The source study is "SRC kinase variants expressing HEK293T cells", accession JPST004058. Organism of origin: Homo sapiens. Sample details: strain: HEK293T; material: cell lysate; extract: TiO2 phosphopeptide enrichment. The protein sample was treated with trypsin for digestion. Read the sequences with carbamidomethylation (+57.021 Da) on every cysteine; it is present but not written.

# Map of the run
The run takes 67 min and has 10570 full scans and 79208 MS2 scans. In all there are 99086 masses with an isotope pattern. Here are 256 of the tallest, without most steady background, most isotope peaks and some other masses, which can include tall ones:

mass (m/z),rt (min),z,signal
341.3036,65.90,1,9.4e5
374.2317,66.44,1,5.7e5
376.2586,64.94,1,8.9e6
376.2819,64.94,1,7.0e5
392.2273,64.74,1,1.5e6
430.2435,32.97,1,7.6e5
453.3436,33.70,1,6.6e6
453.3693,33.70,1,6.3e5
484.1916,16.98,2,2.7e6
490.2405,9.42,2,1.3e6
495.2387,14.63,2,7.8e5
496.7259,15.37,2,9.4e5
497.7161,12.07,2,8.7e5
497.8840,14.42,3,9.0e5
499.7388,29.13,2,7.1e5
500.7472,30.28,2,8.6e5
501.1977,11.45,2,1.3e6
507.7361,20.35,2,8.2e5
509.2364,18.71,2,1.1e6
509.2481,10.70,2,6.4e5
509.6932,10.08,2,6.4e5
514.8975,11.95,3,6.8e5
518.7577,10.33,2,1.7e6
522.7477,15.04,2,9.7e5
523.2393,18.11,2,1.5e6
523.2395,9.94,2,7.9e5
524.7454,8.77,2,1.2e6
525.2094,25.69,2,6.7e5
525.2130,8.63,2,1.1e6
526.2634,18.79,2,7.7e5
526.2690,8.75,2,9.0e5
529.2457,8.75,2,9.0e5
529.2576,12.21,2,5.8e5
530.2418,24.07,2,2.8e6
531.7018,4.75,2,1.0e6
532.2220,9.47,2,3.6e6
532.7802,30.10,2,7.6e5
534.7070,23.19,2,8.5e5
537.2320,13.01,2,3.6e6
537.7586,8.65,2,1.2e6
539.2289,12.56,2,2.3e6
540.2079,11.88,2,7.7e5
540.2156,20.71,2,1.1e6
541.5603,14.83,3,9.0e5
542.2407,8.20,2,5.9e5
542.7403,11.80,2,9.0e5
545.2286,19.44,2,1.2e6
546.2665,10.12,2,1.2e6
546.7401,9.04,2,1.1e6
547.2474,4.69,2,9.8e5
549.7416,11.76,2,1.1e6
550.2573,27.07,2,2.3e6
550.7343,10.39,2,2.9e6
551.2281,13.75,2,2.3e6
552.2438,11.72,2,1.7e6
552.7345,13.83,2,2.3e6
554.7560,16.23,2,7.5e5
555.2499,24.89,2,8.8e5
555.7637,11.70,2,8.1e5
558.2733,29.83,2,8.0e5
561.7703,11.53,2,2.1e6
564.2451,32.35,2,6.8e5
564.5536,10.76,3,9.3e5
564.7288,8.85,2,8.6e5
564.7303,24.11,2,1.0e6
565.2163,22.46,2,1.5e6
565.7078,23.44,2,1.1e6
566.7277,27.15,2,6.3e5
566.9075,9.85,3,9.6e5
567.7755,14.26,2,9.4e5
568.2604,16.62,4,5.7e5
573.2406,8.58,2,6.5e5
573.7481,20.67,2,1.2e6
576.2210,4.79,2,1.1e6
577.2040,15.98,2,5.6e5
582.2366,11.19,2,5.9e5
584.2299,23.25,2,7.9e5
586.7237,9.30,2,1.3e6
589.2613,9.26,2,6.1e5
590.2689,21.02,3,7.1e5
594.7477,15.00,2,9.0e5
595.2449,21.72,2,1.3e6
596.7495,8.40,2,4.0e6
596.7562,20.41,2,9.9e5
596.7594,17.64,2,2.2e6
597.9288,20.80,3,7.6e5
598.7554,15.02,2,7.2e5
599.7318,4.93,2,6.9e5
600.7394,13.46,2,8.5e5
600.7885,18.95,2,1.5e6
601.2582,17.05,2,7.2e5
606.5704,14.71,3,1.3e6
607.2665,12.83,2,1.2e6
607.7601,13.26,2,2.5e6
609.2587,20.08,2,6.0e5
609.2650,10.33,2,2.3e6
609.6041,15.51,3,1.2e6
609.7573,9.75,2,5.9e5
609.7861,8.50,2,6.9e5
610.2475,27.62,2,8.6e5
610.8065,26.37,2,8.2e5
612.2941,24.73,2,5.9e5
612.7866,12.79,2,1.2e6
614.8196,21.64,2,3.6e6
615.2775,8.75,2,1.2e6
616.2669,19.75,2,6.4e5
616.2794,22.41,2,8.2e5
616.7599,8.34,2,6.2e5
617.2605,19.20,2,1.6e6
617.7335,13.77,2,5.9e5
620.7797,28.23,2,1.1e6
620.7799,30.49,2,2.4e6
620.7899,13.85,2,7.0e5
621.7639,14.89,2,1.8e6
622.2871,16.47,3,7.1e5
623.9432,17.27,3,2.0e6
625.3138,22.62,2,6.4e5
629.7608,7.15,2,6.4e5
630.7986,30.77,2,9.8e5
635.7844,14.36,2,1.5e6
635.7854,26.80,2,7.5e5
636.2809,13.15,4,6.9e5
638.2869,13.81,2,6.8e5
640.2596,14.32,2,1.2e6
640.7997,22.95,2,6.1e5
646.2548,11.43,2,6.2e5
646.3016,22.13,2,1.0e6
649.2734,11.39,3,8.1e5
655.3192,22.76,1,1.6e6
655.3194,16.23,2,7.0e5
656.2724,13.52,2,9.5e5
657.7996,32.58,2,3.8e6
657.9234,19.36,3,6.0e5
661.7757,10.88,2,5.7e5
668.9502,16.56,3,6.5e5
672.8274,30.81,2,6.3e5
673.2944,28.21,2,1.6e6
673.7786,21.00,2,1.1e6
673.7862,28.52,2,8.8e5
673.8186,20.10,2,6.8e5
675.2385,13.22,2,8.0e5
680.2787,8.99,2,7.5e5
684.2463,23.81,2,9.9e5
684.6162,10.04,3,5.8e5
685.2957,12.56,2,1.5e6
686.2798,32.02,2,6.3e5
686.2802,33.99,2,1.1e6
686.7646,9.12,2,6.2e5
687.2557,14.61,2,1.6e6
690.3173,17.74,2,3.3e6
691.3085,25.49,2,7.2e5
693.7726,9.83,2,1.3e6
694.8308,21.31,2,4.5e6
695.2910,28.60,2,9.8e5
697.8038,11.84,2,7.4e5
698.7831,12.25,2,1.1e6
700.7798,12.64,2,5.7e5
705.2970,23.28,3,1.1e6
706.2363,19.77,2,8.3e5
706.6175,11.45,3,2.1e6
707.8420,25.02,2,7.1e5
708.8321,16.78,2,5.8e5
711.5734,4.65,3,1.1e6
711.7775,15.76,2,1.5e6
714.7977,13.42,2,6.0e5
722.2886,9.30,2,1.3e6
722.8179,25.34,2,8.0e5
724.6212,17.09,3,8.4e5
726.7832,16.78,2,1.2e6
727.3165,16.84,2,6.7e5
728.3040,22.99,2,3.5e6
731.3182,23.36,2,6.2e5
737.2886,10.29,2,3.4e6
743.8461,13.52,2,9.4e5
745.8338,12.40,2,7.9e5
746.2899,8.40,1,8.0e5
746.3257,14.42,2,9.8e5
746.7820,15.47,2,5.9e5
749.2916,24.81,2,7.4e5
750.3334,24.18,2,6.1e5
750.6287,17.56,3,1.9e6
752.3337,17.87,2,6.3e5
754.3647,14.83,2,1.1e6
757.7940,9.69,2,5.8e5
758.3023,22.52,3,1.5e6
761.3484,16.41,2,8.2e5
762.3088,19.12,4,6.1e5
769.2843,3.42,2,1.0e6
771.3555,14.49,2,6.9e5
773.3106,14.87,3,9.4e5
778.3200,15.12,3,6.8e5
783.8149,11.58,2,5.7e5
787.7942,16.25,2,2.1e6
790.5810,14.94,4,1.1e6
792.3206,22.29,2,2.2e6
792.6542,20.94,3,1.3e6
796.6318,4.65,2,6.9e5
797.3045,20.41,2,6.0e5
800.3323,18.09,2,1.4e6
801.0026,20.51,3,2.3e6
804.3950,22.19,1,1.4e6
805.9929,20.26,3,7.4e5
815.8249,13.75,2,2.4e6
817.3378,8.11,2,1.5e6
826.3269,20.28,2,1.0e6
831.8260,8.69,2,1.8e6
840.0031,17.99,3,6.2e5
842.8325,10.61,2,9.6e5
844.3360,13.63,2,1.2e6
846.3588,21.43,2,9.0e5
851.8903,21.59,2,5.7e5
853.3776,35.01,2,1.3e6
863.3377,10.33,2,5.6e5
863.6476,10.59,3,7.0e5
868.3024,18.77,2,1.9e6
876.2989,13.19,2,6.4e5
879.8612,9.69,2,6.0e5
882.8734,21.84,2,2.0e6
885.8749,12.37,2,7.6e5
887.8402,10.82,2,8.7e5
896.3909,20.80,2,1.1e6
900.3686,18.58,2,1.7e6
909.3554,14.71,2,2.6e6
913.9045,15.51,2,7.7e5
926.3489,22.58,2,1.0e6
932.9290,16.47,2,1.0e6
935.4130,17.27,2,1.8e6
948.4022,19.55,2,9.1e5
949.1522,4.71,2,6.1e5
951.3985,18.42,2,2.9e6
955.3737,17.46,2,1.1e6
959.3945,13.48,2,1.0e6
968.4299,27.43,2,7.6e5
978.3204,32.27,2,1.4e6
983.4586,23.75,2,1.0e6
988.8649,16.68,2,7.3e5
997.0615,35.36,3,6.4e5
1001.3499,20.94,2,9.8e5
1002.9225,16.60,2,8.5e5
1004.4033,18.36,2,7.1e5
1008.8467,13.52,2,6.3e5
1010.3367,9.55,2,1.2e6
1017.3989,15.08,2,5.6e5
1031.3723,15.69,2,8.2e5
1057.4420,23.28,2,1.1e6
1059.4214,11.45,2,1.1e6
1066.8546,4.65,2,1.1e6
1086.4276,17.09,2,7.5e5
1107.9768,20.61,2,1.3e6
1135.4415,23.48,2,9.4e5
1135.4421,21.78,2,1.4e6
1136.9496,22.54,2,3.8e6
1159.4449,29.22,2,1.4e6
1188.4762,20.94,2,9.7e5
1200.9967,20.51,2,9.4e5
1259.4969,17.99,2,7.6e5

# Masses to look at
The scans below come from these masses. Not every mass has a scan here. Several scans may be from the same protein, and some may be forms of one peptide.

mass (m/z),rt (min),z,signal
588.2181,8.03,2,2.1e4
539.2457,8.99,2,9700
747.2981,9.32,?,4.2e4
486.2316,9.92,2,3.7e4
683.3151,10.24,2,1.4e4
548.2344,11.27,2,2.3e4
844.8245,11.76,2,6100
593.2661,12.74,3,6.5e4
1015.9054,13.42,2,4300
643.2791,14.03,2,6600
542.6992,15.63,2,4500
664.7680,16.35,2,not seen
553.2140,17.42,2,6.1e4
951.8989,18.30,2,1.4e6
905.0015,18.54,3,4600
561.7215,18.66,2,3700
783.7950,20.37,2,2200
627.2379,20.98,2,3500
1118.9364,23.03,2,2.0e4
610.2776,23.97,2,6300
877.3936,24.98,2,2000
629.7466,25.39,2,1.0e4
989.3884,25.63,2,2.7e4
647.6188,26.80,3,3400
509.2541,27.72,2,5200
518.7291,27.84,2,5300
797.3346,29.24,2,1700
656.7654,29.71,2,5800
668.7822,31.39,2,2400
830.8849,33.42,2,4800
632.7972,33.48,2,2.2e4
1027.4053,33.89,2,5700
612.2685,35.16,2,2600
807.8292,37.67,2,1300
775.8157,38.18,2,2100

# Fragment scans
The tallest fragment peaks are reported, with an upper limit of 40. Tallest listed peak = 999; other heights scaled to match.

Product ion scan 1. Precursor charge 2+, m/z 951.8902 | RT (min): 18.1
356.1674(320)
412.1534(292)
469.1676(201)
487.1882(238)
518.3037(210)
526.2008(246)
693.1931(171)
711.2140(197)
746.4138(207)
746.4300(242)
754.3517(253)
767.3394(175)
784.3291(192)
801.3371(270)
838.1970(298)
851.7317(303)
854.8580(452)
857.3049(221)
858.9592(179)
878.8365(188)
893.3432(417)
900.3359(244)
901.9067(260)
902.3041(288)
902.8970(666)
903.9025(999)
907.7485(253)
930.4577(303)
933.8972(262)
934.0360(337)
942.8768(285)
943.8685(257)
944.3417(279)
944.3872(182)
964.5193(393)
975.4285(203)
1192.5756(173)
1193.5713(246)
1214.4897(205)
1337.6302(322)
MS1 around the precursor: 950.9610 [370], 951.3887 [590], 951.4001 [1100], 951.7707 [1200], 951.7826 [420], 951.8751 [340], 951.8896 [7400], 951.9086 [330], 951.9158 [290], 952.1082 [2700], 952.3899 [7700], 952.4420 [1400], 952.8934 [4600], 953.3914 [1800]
Peptide call: no peptide assigned

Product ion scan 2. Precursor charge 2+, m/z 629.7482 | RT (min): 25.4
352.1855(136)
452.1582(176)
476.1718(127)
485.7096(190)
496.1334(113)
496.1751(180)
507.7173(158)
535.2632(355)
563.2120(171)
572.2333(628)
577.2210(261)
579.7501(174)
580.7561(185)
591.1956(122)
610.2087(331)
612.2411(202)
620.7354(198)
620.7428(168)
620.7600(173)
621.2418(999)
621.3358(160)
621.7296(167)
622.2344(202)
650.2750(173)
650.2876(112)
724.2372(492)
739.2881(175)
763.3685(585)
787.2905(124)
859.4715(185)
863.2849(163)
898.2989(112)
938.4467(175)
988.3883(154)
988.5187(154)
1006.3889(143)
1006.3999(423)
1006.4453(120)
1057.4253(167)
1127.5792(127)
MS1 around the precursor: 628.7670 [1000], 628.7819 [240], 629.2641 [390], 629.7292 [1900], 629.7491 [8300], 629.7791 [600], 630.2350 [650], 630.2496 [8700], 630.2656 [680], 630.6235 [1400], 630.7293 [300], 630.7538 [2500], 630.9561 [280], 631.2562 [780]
Peptide call: DHY(+79.97)LDSSWR
P(correct): 0.99
From: Deubiquitinase MYSM1 (MYSM1, Q5VVJ2)
Marked peaks:
- y4, 535.2632
- y5, 650.2876
- y6, 763.3685
- y7, 1006.3999
- y8^2, 572.2333
- b5, 724.2372
- b7, 898.2989
- y7-H2O, 988.3883
- b4-H2O, 591.1956
- p-H3PO4^2, 580.7561
- p-H2O^2, 620.7428
- p-NH3^2, 621.2418

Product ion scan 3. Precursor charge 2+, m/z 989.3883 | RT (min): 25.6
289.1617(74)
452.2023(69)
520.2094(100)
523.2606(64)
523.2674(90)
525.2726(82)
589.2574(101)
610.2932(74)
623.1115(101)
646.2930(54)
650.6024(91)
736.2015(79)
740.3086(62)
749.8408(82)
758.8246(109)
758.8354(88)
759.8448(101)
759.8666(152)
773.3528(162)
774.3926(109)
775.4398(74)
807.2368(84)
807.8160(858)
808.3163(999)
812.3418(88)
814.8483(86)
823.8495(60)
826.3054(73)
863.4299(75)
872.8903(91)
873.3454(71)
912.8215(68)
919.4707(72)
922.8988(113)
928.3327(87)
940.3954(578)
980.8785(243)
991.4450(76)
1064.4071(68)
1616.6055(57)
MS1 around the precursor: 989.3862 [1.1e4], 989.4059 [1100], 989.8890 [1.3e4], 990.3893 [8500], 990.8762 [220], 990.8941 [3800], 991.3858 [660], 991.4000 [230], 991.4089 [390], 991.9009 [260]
Peptide call: DCVLTIS(+79.97)EEM(+15.99)FS(+79.97)KDK
P(correct): 0.40
Alternatives: DCVLT(+79.97)ISEEM(+15.99)FS(+79.97)KDK (0.05)
The peaks do not settle the modification site.
From: A-kinase anchor protein 9 (AKAP9, Q99996), if the peptide is right
Marked peaks for the first candidate:
- b5, 589.2574
- p-H3PO4^2, 940.3954
- p-NH3^2, 980.8785

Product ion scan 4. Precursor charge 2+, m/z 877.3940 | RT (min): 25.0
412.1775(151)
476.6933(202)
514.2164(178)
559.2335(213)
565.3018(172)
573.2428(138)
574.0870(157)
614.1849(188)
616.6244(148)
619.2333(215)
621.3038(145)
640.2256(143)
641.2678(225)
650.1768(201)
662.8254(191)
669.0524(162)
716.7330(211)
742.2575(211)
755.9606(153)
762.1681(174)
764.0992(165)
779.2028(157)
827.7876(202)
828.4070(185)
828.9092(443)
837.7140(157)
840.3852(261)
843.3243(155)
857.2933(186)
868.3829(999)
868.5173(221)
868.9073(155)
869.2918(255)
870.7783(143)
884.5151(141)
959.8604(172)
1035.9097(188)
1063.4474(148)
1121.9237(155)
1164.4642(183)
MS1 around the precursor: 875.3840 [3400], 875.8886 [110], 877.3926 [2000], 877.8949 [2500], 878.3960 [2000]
Peptide call: EDNTVVDIGSS(+79.97)PERR
P(correct): 0.45
Alternatives: EDNTVVDIGS(+79.97)SPERR (0.15)
The peaks do not settle the modification site.
From: Zinc finger protein 875 (ZNF875, P10072), if the peptide is right
Marked peaks for the first candidate:
- y7, 868.3829
- b5, 559.2335
- b6-NH3, 641.2678
- p-H3PO4^2, 828.4070

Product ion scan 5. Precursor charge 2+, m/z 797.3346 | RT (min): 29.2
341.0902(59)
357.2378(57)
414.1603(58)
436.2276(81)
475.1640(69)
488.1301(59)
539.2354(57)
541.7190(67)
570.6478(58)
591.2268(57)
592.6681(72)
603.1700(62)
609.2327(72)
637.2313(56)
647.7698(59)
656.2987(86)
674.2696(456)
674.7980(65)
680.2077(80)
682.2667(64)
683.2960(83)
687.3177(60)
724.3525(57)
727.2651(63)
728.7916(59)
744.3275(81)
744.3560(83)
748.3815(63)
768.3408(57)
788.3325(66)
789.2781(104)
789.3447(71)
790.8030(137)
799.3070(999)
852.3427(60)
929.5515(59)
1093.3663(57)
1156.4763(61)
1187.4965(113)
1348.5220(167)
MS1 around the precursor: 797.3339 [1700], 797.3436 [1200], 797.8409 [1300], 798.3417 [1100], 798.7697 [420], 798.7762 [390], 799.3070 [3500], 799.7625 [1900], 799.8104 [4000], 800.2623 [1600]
Peptide call: FVCNDDVY(+79.97)SGPLK
P(correct): 0.75
Alternatives: FVCNDDVYS(+79.97)GPLK (0.15)
The peaks do not settle the modification site.
From: Cation-independent mannose-6-phosphate receptor (IGF2R, P11717)
Marked peaks for the first candidate:
- y6, 744.3275
- y10, 1187.4965
- y11^2, 674.2696
- b8, 1093.3663
- p-H2O^2, 788.3325

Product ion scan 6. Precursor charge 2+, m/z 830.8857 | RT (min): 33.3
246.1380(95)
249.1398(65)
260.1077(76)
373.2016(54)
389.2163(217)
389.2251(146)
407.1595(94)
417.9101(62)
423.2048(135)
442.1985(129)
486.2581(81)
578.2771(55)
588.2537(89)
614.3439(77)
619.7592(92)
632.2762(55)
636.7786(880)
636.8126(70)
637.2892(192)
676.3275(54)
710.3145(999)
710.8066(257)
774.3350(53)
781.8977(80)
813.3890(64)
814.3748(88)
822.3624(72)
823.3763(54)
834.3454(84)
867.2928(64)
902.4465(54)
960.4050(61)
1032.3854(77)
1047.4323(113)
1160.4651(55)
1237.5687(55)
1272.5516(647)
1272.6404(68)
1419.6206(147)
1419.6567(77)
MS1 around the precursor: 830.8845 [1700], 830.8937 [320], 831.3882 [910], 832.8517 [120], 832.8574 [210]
Peptide call: LQFPQSQAEY(+79.97)IEK
P(correct): 0.99
From: Box C/D snoRNA protein 1 (ZNHIT6, Q9NWK9)
Marked peaks:
- y4, 632.2762
- y7, 960.4050
- y8, 1047.4323
- y9^2, 588.2537
- y10^2, 636.7786
- y11, 1419.6206
- y11^2, 710.3145
- y12^2, 774.3350
- b3, 389.2163
- b10, 1272.5516
- p-H3PO4^2, 781.8977
- p-NH3^2, 822.3624

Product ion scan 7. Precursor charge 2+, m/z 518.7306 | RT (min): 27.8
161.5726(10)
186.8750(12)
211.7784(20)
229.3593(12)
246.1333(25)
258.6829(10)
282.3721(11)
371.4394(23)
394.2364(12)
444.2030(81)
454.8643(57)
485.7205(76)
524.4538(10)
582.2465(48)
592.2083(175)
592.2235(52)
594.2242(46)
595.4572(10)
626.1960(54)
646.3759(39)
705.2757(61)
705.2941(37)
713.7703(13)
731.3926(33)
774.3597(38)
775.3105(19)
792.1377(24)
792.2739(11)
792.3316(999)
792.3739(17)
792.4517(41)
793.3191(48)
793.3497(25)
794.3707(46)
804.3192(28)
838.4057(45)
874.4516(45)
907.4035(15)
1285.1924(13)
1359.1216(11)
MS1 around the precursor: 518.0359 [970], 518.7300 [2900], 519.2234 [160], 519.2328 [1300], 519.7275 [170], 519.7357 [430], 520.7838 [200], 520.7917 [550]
Peptide call: MISLSY(+79.97)SR
P(correct): 0.95
From: 26S proteasome non-ATPase regulatory subunit 3 (PSMD3, O43242)
Marked peaks:
- y4, 592.2083
- y5, 705.2941
- y6, 792.3316
- b6, 775.3105
- y7-H2O^2, 444.2030

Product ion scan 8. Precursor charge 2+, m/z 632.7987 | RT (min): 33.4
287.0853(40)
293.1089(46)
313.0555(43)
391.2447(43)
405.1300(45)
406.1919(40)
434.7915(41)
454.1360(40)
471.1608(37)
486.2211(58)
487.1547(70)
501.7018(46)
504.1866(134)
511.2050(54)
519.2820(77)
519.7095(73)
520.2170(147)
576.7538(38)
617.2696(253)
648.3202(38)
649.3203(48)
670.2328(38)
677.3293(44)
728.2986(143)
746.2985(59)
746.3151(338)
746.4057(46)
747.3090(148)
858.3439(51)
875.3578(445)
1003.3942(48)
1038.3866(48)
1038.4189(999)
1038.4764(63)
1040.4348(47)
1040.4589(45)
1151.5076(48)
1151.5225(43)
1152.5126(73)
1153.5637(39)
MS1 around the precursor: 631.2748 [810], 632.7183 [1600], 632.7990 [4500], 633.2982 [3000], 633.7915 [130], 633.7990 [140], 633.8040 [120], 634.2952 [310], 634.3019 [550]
Peptide call: LLYEELY(+79.97)NK
P(correct): 0.99
From: Hyaluronan mediated motility receptor (HMMR, O75330)
Marked peaks:
- y3, 504.1866
- y4, 617.2696
- y5, 746.3151
- y6, 875.3578
- y7, 1038.4189
- y7^2, 519.7095
- y8, 1151.5076
- b4, 519.2820
- b5, 648.3202
- y3-NH3, 487.1547
- y5-H2O, 728.2986
- y7-NH3^2, 511.2050
- internal LY(+79.97)N, 471.1608

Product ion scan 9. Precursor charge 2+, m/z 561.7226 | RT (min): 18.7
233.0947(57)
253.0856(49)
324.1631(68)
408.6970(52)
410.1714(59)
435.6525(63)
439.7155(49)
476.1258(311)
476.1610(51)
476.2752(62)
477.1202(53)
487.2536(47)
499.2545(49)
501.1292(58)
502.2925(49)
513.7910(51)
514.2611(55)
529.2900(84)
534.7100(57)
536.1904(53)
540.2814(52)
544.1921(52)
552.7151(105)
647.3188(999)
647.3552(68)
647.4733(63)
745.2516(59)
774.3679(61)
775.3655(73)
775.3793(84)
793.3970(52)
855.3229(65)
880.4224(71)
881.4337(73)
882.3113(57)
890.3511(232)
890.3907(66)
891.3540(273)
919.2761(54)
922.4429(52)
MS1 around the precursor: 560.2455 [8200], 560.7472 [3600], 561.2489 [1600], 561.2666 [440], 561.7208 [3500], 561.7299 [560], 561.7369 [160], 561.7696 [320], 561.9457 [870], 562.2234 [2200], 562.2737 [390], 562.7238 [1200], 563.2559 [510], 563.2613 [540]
Peptide call: TMY(+79.97)PGSCVK
P(correct): 0.90
From: A-kinase anchor protein 9 (AKAP9, Q99996)
Marked peaks:
- y6, 647.3188
- y6^2, 324.1631
- y7, 890.3511
- b2, 233.0947
- b3, 476.1258
- p-H2O^2, 552.7151

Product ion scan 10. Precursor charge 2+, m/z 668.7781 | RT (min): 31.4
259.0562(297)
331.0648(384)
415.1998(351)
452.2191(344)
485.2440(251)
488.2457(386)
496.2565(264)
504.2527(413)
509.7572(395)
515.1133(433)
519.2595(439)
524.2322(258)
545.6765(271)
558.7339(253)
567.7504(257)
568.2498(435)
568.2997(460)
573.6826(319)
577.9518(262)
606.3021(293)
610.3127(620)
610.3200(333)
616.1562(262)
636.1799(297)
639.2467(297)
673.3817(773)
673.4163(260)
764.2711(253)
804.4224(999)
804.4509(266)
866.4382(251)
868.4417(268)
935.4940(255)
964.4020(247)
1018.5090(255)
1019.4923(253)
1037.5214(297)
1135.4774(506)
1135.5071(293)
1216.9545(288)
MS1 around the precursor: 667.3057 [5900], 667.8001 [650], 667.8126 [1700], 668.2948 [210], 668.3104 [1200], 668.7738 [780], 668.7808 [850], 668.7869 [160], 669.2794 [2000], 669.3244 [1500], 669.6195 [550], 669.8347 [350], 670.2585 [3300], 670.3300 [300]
Peptide call: SDSY(+79.97)MGLDQIK
P(correct): 0.75
From: Translocation protein SEC63 homolog (SEC63, Q9UGP8), if the peptide is right
Marked peaks:
- y6, 673.3817
- y7, 804.4224
- y8^2, 524.2322
- y9^2, 567.7504
- y9-H2O^2, 558.7339
- b4-H2O, 515.1133

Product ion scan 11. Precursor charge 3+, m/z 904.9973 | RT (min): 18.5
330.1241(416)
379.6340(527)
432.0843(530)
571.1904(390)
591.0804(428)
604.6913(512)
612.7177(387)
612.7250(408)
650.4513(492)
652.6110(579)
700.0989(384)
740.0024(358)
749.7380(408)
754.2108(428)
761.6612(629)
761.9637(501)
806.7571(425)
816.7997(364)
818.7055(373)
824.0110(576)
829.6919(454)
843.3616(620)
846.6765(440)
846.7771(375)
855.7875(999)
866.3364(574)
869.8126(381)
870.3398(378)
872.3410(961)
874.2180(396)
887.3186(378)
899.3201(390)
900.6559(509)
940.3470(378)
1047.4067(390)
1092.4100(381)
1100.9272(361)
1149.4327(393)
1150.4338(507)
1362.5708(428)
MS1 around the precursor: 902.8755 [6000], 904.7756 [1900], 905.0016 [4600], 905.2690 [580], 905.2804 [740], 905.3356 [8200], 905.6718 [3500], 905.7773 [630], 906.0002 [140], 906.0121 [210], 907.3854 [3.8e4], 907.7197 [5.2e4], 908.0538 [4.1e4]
Peptide call: DEATDGGGDNKEGEDS(+79.97)SVIHY(+79.97)DDK
P(correct): 0.25
Alternatives: DEATDGGGDNKEGEDSS(+79.97)VIHY(+79.97)DDK (0.20); DEAT(+79.97)DGGGDNKEGEDSSVIHY(+79.97)DDK (0.10)
The peaks do not settle the modification site.
From: Chromodomain-helicase-DNA-binding protein 4 (CHD4, Q14839), if the peptide is right
Marked peaks for the first candidate:
- y6, 870.3398
- b20^2, 1047.4067
- y21-H3PO4^2, 1150.4338
- b6-H2O, 571.1904
- p-H3PO4^3, 872.3410
- p-NH3^3, 899.3201

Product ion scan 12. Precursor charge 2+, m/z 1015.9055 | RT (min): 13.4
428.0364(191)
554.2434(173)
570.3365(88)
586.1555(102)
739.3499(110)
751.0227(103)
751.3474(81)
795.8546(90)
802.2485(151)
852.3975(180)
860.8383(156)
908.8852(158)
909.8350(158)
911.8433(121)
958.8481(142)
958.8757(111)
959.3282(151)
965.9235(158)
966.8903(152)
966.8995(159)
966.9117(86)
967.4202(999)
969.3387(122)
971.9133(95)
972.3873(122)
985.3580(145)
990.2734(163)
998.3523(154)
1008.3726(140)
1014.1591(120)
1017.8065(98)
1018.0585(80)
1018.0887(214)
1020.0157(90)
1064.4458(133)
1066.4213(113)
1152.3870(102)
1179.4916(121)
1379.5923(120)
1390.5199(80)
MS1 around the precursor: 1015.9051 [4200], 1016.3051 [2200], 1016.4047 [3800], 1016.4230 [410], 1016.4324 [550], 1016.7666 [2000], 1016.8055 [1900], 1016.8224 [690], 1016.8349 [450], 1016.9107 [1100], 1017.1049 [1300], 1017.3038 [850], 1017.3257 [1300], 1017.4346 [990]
Peptide call: VIGKGS(+79.97)EKSDDNS(+79.97)YDEK
P(correct): 0.35
Alternatives: VIGKGS(+79.97)EKS(+79.97)DDNSYDEK (0.20); VIGKGS(+79.97)EKSDDNSY(+79.97)DEK (0.20); VIGKGSEKS(+79.97)DDNS(+79.97)YDEK (0.05)
The peaks do not settle the modification site.
From: Serine--tRNA ligase, cytoplasmic (SARS1, P49591)
Marked peaks for the first candidate:
- y4, 554.2434
- y9, 1152.3870
- y15^2, 909.8350
- b7, 751.3474
- y15-H3PO4^2, 860.8383
- b10-NH3, 1064.4458
- b11-NH3, 1179.4916
- b13-H3PO4, 1379.5923
- p-H3PO4^2, 966.9117

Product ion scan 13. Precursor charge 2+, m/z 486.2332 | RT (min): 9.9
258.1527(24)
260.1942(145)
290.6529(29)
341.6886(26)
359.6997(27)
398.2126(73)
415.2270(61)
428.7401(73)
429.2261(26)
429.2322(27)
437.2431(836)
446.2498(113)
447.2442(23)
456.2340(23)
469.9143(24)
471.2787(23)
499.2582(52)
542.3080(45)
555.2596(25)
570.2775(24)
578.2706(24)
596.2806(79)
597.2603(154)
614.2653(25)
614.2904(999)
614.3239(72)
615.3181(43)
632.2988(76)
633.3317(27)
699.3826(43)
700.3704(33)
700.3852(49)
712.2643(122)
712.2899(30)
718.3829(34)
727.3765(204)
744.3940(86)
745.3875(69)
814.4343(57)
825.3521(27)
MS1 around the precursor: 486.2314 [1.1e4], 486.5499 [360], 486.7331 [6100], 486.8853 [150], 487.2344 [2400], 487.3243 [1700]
Peptide call: RTAS(+79.97)TDLK
P(correct): 0.80
Alternatives: RTAST(+79.97)DLK (0.15); RT(+79.97)ASTDLK (0.05)
The peaks do not settle the modification site.
From: Rab11 family-interacting protein 1 (RAB11FIP1, Q6WKZ4)
Marked peaks for the first candidate:
- y2, 260.1942
- b2, 258.1527
- b6, 712.2643
- b7, 825.3521
- b4-H3PO4, 398.2126
- b5-H3PO4, 499.2582
- b6-H3PO4, 614.2904
- b7-H3PO4, 727.3765
- p-H3PO4^2, 437.2431

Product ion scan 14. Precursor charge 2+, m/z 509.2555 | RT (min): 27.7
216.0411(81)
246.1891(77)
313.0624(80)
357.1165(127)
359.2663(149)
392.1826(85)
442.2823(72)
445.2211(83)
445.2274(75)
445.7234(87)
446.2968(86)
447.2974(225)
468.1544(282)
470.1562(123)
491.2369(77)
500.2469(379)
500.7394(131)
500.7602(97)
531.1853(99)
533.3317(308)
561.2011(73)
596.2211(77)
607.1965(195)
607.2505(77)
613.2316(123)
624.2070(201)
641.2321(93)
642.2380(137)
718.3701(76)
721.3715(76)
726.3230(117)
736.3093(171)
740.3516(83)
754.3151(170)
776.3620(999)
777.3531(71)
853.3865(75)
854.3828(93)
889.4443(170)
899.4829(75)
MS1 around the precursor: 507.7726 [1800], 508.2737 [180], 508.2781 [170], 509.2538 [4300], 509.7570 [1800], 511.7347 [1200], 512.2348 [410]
Peptide call: QLY(+79.97)SSLVK
P(correct): 0.99
From: Isoform 2 of Myomegalin (PDE4DIP, Q5VU43-2) (or a close relative)
Marked peaks:
- y3, 359.2663
- y4, 446.2968
- y5, 533.3317
- y6, 776.3620
- y7, 889.4443
- y7^2, 445.2274
- b3-NH3, 468.1544
- b5-H2O, 641.2321
- b6-H2O, 754.3151
- b7-H2O, 853.3865
- p-H2O^2, 500.2469
- p-NH3^2, 500.7394
- internal LY(+79.97)SS, 531.1853
- imm. Y(ph), 216.0411

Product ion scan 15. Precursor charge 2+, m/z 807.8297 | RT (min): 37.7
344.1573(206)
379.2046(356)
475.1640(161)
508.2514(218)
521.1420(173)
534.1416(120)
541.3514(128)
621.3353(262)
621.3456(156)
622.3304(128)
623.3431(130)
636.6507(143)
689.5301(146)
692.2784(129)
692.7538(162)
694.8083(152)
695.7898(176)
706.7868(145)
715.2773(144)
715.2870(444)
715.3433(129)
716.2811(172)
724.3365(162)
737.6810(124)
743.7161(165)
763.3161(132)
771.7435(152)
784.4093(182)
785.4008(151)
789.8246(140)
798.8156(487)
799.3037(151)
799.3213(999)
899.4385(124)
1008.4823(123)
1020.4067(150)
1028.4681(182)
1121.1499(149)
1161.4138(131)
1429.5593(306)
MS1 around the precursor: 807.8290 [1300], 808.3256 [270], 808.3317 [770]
Peptide call: GQGTY(+79.97)EDYLEGFR
P(correct): 0.80
Alternatives: GQGT(+79.97)YEDYLEGFR (0.20)
The peaks do not settle the modification site.
From: Myosin light chain 6B (MYL6B, P14649)
Marked peaks for the first candidate:
- y3, 379.2046
- y4, 508.2514
- y5, 621.3353
- y6, 784.4093
- y7, 899.4385
- y8, 1028.4681
- y11, 1429.5593
- y11^2, 715.2870
- b4, 344.1573
- y11-NH3^2, 706.7868
- p-H2O^2, 798.8156
- p-NH3^2, 799.3213

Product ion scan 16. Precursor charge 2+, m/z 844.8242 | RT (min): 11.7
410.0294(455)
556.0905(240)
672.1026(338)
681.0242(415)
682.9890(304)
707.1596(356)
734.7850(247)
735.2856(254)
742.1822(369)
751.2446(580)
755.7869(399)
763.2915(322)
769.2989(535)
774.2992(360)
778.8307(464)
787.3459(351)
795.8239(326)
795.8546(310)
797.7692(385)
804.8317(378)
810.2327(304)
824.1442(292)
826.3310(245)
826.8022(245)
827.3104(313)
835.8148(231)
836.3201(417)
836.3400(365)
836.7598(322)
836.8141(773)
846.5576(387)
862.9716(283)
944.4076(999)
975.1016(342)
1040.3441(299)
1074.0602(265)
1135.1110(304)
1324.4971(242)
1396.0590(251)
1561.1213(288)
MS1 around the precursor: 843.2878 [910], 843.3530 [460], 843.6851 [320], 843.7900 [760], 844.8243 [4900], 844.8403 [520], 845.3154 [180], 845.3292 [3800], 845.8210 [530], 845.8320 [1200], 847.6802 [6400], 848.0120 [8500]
Peptide call: YGGSHY(+79.97)SSSGYSNSR
P(correct): 0.85
From: Serine/arginine-rich splicing factor 8 (SRSF8, Q9BRL6)
Marked peaks:
- y9, 944.4076
- y11, 1324.4971
- y13^2, 734.7850
- y14^2, 763.2915
- p-H3PO4^2, 795.8239
- p-H2O^2, 835.8148
- p-NH3^2, 836.3201
- y13^2 isotope, 735.2856
- p-NH3^2 isotope, 836.8141

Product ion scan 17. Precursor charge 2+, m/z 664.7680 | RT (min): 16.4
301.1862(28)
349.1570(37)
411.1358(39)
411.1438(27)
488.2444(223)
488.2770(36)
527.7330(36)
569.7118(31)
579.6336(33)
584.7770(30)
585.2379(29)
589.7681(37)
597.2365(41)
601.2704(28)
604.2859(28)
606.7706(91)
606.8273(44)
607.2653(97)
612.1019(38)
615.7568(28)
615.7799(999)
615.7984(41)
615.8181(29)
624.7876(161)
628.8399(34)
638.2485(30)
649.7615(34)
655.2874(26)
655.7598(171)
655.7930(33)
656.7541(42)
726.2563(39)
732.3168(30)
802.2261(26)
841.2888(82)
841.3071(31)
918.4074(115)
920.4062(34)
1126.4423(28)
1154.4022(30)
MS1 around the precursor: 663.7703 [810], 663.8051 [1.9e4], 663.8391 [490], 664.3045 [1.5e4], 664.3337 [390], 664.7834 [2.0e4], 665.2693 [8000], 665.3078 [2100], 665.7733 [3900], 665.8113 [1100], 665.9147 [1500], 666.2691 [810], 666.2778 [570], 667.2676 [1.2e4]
Peptide call: S(+79.97)RSWEDSPER
P(correct): 0.55
Alternatives: SRS(+79.97)WEDSPER (0.45)
The peaks do not settle the modification site.
From: Tight junction protein 2 (TJP2, Q9UDY2)
Marked peaks for the first candidate:
- y4, 488.2444
- y6, 732.3168
- y7, 918.4074
- b3, 411.1358
- b5, 726.2563
- b6, 841.2888
- b9, 1154.4022
- p-H3PO4^2, 615.7799
- p-H2O^2, 655.7598

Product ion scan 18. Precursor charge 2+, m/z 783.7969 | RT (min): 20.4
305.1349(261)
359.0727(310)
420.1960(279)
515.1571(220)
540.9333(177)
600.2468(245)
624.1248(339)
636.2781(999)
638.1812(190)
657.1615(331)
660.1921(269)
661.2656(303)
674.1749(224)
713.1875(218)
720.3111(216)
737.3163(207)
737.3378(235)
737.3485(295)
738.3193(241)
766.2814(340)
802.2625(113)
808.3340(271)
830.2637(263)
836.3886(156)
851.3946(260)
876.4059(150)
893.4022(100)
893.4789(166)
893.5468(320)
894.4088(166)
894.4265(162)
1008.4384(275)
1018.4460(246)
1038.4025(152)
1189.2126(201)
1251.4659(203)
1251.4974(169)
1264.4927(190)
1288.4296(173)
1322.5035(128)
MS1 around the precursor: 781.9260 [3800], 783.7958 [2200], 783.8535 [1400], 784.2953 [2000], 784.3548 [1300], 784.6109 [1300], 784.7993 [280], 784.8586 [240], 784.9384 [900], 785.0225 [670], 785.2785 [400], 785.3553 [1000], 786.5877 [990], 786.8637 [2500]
Peptide call: EDAY(+79.97)DGVTSENMR
P(correct): 0.99
From: Transmembrane protein 106B (TMEM106B, Q9NUM4)
Marked peaks:
- y3, 420.1960
- y5, 636.2781
- y6, 737.3163
- y7, 836.3886
- y8, 893.4022
- y9, 1008.4384
- y10, 1251.4659
- y11, 1322.5035
- b5, 674.1749
- b7, 830.2637
- y6-NH3, 720.3111
- b6-H2O, 713.1875
- a7, 802.2625

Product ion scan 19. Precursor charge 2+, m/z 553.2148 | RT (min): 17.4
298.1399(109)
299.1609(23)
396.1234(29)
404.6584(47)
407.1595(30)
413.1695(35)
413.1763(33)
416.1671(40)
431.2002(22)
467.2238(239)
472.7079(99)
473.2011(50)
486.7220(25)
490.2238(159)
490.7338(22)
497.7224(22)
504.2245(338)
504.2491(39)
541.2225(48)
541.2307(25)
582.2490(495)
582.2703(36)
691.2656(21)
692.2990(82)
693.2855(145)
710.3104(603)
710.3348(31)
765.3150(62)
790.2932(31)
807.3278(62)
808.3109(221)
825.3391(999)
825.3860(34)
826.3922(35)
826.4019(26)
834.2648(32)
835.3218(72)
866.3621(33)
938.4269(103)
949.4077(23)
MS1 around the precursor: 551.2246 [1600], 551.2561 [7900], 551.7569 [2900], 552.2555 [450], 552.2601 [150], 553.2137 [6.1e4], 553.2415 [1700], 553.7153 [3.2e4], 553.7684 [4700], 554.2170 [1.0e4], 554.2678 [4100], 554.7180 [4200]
Peptide call: S(+79.97)IDQDYER
P(correct): 0.99
From: Tight junction protein 2 (TJP2, Q9UDY2)
Marked peaks:
- y3, 467.2238
- y4, 582.2490
- y5, 710.3104
- y6, 825.3391
- y6^2, 413.1695
- y7, 938.4269
- b3, 396.1234
- y5-H2O, 692.2990
- y5-NH3, 693.2855
- y6-H2O, 807.3278
- y6-NH3, 808.3109
- y6-NH3^2, 404.6584
- b3-H3PO4, 298.1399
- b5-H3PO4, 541.2225
- p-H3PO4^2, 504.2245
- internal QDY, 407.1595

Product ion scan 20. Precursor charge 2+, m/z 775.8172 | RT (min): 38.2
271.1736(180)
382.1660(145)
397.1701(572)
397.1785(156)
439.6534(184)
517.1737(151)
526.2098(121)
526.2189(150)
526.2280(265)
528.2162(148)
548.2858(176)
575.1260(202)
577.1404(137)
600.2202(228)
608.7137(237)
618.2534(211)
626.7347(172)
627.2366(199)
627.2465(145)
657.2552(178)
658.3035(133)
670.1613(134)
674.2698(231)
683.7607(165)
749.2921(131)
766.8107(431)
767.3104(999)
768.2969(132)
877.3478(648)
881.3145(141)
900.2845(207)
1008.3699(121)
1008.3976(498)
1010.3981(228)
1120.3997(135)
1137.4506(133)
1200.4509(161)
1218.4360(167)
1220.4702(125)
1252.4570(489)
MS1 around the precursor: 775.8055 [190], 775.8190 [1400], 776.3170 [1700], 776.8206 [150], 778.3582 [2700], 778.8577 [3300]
Peptide call: QGLDEMY(+79.97)SDVWK
P(correct): 0.90
From: RUN and FYVE domain-containing protein 1 (RUFY1, Q96T51)
Marked peaks:
- y6, 877.3478
- y7, 1008.3976
- y8, 1137.4506
- y9, 1252.4570
- y9^2, 626.7347
- b6, 674.2698
- b10, 1218.4360
- y8-NH3, 1120.3997
- b4-NH3, 397.1701
- b5-NH3, 526.2098
- b6-NH3, 657.2552
- b7-NH3, 900.2845
- b10-H2O, 1200.4509
- a3, 271.1736
- p-H2O^2, 766.8107
- p-NH3^2, 767.3104
- y9^2 isotope, 627.2366

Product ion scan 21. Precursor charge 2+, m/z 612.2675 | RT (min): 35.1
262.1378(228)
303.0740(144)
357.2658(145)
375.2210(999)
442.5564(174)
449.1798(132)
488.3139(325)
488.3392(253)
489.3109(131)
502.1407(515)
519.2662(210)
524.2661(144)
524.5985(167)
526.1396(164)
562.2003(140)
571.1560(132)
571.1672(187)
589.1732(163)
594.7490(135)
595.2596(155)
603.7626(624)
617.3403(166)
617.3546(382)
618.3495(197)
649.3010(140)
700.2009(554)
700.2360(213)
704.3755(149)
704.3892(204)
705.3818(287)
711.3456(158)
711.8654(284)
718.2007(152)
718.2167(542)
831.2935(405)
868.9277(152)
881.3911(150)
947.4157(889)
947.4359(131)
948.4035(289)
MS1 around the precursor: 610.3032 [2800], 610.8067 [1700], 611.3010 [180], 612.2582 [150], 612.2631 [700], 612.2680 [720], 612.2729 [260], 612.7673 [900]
Peptide call: EFY(+79.97)SEILDK
P(correct): 0.99
From: Large ribosomal subunit protein bL28m (MRPL28, Q13084)
Marked peaks:
- y2, 262.1378
- y3, 375.2210
- y4, 488.3139
- y5, 617.3546
- y6, 704.3892
- y7, 947.4157
- b3-H2O, 502.1407
- b4-H2O, 589.1732
- b5-H2O, 718.2167
- b6-H2O, 831.2935
- p-NH3^2, 603.7626

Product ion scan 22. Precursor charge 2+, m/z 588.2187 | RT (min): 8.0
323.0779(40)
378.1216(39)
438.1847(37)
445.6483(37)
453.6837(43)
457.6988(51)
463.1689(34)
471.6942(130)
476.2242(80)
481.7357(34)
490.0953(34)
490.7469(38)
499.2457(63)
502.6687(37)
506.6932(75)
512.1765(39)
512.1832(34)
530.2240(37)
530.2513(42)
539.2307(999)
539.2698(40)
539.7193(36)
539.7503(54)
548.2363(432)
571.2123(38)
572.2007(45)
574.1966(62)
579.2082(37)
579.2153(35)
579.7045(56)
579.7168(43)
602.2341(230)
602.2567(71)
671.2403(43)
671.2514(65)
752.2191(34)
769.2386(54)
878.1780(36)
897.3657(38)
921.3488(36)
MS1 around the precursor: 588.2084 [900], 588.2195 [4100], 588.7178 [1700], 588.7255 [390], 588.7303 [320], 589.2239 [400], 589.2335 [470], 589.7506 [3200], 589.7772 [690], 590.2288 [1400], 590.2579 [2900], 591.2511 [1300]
Peptide call: YSRS(+79.97)PY(+79.97)SR
P(correct): 0.85
Alternatives: YSRS(+79.97)PYS(+79.97)R (0.10)
The peaks do not settle the modification site.
From: Serine/arginine-rich splicing factor 8 (SRSF8, Q9BRL6)
Marked peaks for the first candidate:
- y4, 602.2341
- y5, 769.2386
- y6^2, 463.1689
- y7^2, 506.6932
- b4, 574.1966
- b5, 671.2514
- y5-NH3, 752.2191
- y7-H3PO4^2, 457.6988
- b4-H3PO4, 476.2242
- p-H3PO4^2, 539.2307
- p-H2O^2, 579.2153
- p-NH3^2, 579.7045
- p-H2O^2 isotope, 579.7168

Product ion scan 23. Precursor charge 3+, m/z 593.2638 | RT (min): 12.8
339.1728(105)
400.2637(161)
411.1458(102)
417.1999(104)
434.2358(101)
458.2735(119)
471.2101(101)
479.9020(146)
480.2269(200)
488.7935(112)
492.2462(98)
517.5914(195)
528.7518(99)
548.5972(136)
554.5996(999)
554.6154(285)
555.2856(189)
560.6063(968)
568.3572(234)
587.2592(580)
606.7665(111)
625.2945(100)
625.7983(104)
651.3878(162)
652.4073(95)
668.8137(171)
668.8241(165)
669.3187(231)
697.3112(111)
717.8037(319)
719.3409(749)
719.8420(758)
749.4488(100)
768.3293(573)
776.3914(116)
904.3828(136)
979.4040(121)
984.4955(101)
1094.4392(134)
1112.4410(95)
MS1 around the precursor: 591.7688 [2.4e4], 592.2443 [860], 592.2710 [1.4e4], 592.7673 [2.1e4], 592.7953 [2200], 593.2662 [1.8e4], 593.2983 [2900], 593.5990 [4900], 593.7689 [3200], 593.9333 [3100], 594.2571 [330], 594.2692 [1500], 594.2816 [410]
Peptide call: EITSHEEGGGDVS(+79.97)PRK
P(correct): 0.90
From: Isoform 3 of Ligand-dependent corepressor (LCOR, Q96JN0-3)
Marked peaks:
- y3, 400.2637
- y13^2, 717.8037
- y14^2, 768.3293
- b6, 697.3112
- b11, 1112.4410
- y5-H3PO4, 568.3572
- y10-H3PO4^2, 492.2462
- y12-H3PO4^2, 625.2945
- y13-H3PO4^2, 668.8137
- y14-H3PO4^2, 719.3409
- b10-H2O, 979.4040
- b11-H2O, 1094.4392
- a6, 669.3187
- p-H3PO4^3, 560.6063
- p-H2O^3, 587.2592
- y12-H3PO4^2 isotope, 625.7983
- y14-H3PO4^2 isotope, 719.8420

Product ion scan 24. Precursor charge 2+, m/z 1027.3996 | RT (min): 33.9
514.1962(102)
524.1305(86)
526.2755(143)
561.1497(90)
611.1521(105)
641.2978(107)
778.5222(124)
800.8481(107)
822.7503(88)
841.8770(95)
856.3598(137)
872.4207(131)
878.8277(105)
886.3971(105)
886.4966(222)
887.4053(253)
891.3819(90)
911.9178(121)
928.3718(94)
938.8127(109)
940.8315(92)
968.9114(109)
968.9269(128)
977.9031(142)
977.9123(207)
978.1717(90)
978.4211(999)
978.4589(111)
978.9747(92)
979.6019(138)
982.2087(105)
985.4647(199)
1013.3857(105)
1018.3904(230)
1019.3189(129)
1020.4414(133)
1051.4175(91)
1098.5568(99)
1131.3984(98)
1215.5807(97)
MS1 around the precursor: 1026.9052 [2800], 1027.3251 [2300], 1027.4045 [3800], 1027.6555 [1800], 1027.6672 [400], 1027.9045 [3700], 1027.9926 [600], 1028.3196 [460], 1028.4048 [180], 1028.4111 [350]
Peptide call: unknown

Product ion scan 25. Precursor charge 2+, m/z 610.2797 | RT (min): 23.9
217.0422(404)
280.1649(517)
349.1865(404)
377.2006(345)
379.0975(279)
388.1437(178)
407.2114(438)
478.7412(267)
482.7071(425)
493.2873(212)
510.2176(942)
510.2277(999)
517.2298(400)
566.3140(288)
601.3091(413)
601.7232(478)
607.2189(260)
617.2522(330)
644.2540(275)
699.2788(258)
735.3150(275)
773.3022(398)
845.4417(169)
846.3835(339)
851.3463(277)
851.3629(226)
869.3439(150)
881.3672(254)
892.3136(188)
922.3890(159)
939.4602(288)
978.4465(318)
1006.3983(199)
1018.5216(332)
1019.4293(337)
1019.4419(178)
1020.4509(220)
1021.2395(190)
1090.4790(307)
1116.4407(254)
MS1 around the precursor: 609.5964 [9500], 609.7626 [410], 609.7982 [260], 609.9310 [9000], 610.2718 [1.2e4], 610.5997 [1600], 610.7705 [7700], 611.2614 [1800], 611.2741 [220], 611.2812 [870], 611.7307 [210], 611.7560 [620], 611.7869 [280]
Peptide call: LSPAAYY(+79.97)AQR
P(correct): 0.85
Alternatives: LSPAAY(+79.97)YAQR (0.05)
The peaks do not settle the modification site.
From: Activating molecule in BECN1-regulated autophagy protein 1 (AMBRA1, Q9C0C7)
Marked peaks for the first candidate:
- y4, 617.2522
- y6, 851.3463
- y7, 922.3890
- y8, 1019.4293
- y8^2, 510.2176
- b3-H2O, 280.1649

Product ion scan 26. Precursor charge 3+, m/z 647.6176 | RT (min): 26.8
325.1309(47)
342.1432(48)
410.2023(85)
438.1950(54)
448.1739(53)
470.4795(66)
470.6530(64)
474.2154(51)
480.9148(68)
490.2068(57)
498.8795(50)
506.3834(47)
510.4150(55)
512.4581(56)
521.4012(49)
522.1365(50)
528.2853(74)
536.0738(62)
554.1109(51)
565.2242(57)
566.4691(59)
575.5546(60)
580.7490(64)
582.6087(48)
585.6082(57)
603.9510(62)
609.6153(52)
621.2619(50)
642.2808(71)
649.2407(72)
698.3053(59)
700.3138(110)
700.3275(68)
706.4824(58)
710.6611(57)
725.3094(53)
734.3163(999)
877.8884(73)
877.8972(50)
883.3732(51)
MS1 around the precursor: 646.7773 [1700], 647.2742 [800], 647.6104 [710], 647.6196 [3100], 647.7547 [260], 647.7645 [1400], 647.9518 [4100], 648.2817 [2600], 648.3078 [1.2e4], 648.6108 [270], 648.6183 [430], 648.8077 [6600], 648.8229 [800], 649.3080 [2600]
Peptide call: EGSSIPELAHSDAY(+79.97)QTR
P(correct): 0.50
Alternatives: EGSSIPELAHS(+79.97)DAYQTR (0.05)
The peaks do not settle the modification site.
From: A-kinase anchor protein 9 (AKAP9, Q99996), if the peptide is right
Marked peaks for the first candidate:
- y10^2, 621.2619
- y12^2, 734.3163
- y15^2, 877.8884
- b5, 474.2154
- b7, 700.3138
- y12-H2O^2, 725.3094

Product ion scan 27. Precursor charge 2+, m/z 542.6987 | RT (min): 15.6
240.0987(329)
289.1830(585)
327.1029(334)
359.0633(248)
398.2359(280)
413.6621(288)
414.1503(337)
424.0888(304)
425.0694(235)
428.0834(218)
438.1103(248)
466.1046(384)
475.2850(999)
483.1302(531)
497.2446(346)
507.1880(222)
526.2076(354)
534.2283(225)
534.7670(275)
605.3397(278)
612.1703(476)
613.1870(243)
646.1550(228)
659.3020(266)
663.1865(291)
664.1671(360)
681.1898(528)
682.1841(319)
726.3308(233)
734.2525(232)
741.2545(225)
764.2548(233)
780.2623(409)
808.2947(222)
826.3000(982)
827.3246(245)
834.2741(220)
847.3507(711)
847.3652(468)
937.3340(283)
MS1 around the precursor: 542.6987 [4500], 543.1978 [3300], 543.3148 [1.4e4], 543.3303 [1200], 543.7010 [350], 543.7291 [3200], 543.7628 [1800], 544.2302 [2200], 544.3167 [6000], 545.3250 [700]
Peptide call: EESY(+79.97)DFSK
P(correct): 0.40
Alternatives: EES(+79.97)YDFSK (0.15)
The peaks do not settle the modification site.
From: Tight junction protein 2 (TJP2, Q9UDY2), if the peptide is right
Marked peaks for the first candidate:
- y6, 826.3000
- y6^2, 413.6621
- y6-H2O, 808.2947
- y7-H2O, 937.3340

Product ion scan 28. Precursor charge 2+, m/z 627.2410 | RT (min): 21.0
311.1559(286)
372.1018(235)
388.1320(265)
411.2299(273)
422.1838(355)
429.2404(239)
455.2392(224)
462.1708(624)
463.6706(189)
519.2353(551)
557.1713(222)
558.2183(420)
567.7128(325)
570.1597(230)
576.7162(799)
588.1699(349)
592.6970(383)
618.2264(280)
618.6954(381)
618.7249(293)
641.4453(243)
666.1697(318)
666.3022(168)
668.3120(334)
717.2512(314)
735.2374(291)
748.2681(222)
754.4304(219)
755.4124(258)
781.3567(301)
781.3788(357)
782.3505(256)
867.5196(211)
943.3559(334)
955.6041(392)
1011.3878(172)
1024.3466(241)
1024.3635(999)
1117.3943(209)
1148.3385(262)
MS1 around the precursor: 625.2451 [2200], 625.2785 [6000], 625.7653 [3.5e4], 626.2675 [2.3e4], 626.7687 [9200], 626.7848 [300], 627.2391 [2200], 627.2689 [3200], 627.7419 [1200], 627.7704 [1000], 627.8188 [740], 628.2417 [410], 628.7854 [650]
Peptide call: TQY(+79.97)DFPSCR
P(correct): 0.99
From: Methylcytosine dioxygenase TET2 (TET2, Q6N021)
Marked peaks:
- y3, 422.1838
- y4, 519.2353
- y5, 666.3022
- y7, 1024.3635
- y8^2, 576.7162
- b4, 588.1699
- b5, 735.2374
- y8-H2O^2, 567.7128
- b4-H2O, 570.1597
- p-H2O^2, 618.2264
- p-NH3^2, 618.7249

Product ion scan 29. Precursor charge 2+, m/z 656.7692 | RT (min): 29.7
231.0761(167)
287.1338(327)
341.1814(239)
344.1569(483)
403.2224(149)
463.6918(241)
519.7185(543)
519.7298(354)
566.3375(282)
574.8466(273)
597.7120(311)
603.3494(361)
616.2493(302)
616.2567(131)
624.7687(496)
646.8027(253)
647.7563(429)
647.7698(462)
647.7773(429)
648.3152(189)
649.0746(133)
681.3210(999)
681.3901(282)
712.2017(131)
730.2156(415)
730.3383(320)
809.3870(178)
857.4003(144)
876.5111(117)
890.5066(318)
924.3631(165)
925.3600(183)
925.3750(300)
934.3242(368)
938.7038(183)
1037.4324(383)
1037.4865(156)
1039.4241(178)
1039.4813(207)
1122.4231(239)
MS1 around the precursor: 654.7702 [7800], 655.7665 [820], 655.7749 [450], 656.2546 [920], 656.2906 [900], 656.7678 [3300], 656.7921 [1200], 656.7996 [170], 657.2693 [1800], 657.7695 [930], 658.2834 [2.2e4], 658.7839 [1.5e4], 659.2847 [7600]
Peptide call: QM(+15.99)LY(+79.97)DYVER
P(correct): 0.99
From: DNA polymerase delta subunit 3 (POLD3, Q15054)
Marked peaks:
- y3, 403.2224
- y5, 681.3210
- y6, 924.3631
- y7, 1037.4324
- y2-NH3, 287.1338
- b5-NH3, 730.2156
- p-CH4SO^2, 624.7687
- p-H2O^2, 647.7563
- y6 isotope, 925.3600

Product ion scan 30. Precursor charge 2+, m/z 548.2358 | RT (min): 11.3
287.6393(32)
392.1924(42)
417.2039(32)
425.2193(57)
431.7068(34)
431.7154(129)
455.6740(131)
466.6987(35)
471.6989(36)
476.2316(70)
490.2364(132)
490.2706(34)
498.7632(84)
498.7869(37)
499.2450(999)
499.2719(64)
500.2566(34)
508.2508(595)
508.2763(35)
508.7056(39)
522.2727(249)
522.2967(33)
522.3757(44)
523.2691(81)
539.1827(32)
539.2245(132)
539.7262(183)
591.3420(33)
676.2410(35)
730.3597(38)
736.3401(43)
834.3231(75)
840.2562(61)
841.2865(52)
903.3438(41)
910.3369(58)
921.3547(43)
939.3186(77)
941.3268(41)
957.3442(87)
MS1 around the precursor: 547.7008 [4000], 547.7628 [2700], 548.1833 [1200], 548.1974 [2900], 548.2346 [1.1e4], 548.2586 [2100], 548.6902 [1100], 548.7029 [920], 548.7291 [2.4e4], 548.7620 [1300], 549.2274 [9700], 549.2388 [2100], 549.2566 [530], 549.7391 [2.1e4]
Peptide call: YSRS(+79.97)PYSR
P(correct): 0.85
Alternatives: YS(+79.97)RSPYSR (0.10)
The peaks do not settle the modification site.
From: Serine/arginine-rich splicing factor 8 (SRSF8, Q9BRL6)
Marked peaks for the first candidate:
- y3, 425.2193
- y4, 522.2727
- y7^2, 466.6987
- b6, 834.3231
- b7, 921.3547
- b4-H3PO4, 476.2316
- b6-H3PO4, 736.3401
- b7-H2O, 903.3438
- p-H3PO4^2, 499.2450
- p-H2O^2, 539.2245
- p-NH3^2, 539.7262

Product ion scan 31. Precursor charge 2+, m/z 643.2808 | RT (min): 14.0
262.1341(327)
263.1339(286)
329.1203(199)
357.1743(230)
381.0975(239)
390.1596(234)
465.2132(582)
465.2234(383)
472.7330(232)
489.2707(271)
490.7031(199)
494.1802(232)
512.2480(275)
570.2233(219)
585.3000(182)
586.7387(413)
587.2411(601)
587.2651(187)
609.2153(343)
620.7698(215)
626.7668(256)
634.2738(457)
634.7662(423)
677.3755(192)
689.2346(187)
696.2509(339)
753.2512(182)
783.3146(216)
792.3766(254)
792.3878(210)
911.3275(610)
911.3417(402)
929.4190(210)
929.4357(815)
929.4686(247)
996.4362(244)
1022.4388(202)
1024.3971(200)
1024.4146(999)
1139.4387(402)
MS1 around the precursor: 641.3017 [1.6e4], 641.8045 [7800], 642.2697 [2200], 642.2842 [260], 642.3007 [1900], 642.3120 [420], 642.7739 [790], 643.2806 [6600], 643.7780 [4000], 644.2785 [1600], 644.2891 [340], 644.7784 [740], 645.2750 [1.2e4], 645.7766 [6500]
Peptide call: LY(+79.97)HDSTNIDK
P(correct): 0.99
From: Rho GTPase-activating protein 5 (ARHGAP5, Q13017)
Marked peaks:
- y4, 489.2707
- y7, 792.3766
- y8, 929.4357
- y8^2, 465.2234
- y9^2, 586.7387
- b3, 494.1802
- b4, 609.2153
- b5, 696.2509
- b7, 911.3275
- b8, 1024.4146
- b9, 1139.4387
- b9^2, 570.2233
- a2, 329.1203
- p-H2O^2, 634.2738
- p-NH3^2, 634.7662
- internal Y(+79.97)H, 381.0975

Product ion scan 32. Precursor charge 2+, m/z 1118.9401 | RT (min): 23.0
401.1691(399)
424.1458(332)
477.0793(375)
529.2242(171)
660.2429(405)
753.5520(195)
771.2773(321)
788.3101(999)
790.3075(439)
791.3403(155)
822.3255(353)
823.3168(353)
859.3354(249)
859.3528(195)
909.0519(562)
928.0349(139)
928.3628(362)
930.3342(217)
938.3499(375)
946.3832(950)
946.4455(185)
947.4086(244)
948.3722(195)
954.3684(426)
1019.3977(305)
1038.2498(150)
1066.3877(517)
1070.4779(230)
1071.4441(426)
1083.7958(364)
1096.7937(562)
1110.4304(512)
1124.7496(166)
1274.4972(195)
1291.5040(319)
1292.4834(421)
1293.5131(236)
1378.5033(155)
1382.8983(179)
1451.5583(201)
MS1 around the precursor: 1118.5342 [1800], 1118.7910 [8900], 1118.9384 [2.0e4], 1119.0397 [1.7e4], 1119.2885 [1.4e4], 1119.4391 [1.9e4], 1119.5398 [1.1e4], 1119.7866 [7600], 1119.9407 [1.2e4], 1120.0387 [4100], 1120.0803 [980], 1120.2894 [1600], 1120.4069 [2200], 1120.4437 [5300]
Peptide call: AEENTDQASPQEDY(+79.97)AGFER
P(correct): 0.90
From: Midasin (MDN1, Q9NU22)
Marked peaks:
- y6, 822.3255
- y8, 1066.3877
- y10, 1291.5040
- y16^2, 954.3684
- b6, 660.2429
- b7, 788.3101
- b8, 859.3354
- b9, 946.3832
- y10-NH3, 1274.4972
- b7-NH3, 771.2773
- b9-H2O, 928.3628
- p-NH3^2, 1110.4304

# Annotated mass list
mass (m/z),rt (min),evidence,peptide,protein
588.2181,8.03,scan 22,YSRS(+79.97)PY(+79.97)SR (site uncertain),SRSF8
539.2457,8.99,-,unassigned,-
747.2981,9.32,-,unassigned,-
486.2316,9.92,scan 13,RTAS(+79.97)TDLK (site uncertain),RAB11FIP1
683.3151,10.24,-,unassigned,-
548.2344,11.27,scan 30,YSRS(+79.97)PYSR (site uncertain),SRSF8
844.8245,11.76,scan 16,YGGSHY(+79.97)SSSGYSNSR,SRSF8
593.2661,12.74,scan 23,EITSHEEGGGDVS(+79.97)PRK,LCOR
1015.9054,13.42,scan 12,VIGKGS(+79.97)EKSDDNS(+79.97)YDEK (site uncertain),SARS1
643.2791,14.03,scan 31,LY(+79.97)HDSTNIDK,ARHGAP5
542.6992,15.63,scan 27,EESY(+79.97)DFSK (only a guess),"TJP2, if the peptide is right"
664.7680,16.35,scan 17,S(+79.97)RSWEDSPER (site uncertain),TJP2
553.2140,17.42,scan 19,S(+79.97)IDQDYER,TJP2
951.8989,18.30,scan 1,unassigned,-
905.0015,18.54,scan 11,DEATDGGGDNKEGEDS(+79.97)SVIHY(+79.97)DDK (only a guess),"CHD4, if the peptide is right"
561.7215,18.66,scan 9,TMY(+79.97)PGSCVK,AKAP9
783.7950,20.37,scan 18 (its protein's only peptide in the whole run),EDAY(+79.97)DGVTSENMR,TMEM106B (rests on one peptide)
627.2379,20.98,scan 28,TQY(+79.97)DFPSCR,TET2
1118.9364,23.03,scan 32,AEENTDQASPQEDY(+79.97)AGFER,MDN1
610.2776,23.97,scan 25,LSPAAYY(+79.97)AQR (site uncertain),AMBRA1
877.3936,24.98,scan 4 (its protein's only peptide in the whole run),EDNTVVDIGSS(+79.97)PERR (only a guess),"ZNF875, if the peptide is right (rests on one peptide)"
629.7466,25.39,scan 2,DHY(+79.97)LDSSWR,MYSM1
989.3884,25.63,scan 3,DCVLTIS(+79.97)EEM(+15.99)FS(+79.97)KDK (only a guess),"AKAP9, if the peptide is right"
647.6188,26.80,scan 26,EGSSIPELAHSDAY(+79.97)QTR (uncertain),"AKAP9, if the peptide is right"
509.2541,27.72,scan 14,QLY(+79.97)SSLVK,PDE4DIP (or a close relative)
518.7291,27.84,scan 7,MISLSY(+79.97)SR,PSMD3
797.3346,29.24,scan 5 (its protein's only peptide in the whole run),FVCNDDVY(+79.97)SGPLK (site uncertain),IGF2R (rests on one peptide)
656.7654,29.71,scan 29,QM(+15.99)LY(+79.97)DYVER,POLD3
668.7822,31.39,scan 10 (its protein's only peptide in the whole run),SDSY(+79.97)MGLDQIK (uncertain),"SEC63, if the peptide is right (rests on one peptide)"
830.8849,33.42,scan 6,LQFPQSQAEY(+79.97)IEK,ZNHIT6
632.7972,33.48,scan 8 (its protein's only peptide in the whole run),LLYEELY(+79.97)NK,HMMR (rests on one peptide)
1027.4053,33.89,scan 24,unassigned,-
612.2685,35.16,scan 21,EFY(+79.97)SEILDK,MRPL28
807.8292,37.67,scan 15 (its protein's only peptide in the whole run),GQGTY(+79.97)EDYLEGFR (site uncertain),MYL6B (rests on one peptide)
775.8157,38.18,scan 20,QGLDEMY(+79.97)SDVWK,RUFY1

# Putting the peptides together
- Scans 16, 22 and 30: 2 peptides of Serine/arginine-rich splicing factor 8 (SRSF8, Q9BRL6). These scans cover residues 155-162 and 185-199 of its 282 residues.
- Scans 17 and 19: 2 peptides of Tight junction protein 2 (TJP2, Q9UDY2). These scans cover residues 168-177 and 244-251 of its 1190 residues. Scan 27 may belong here too.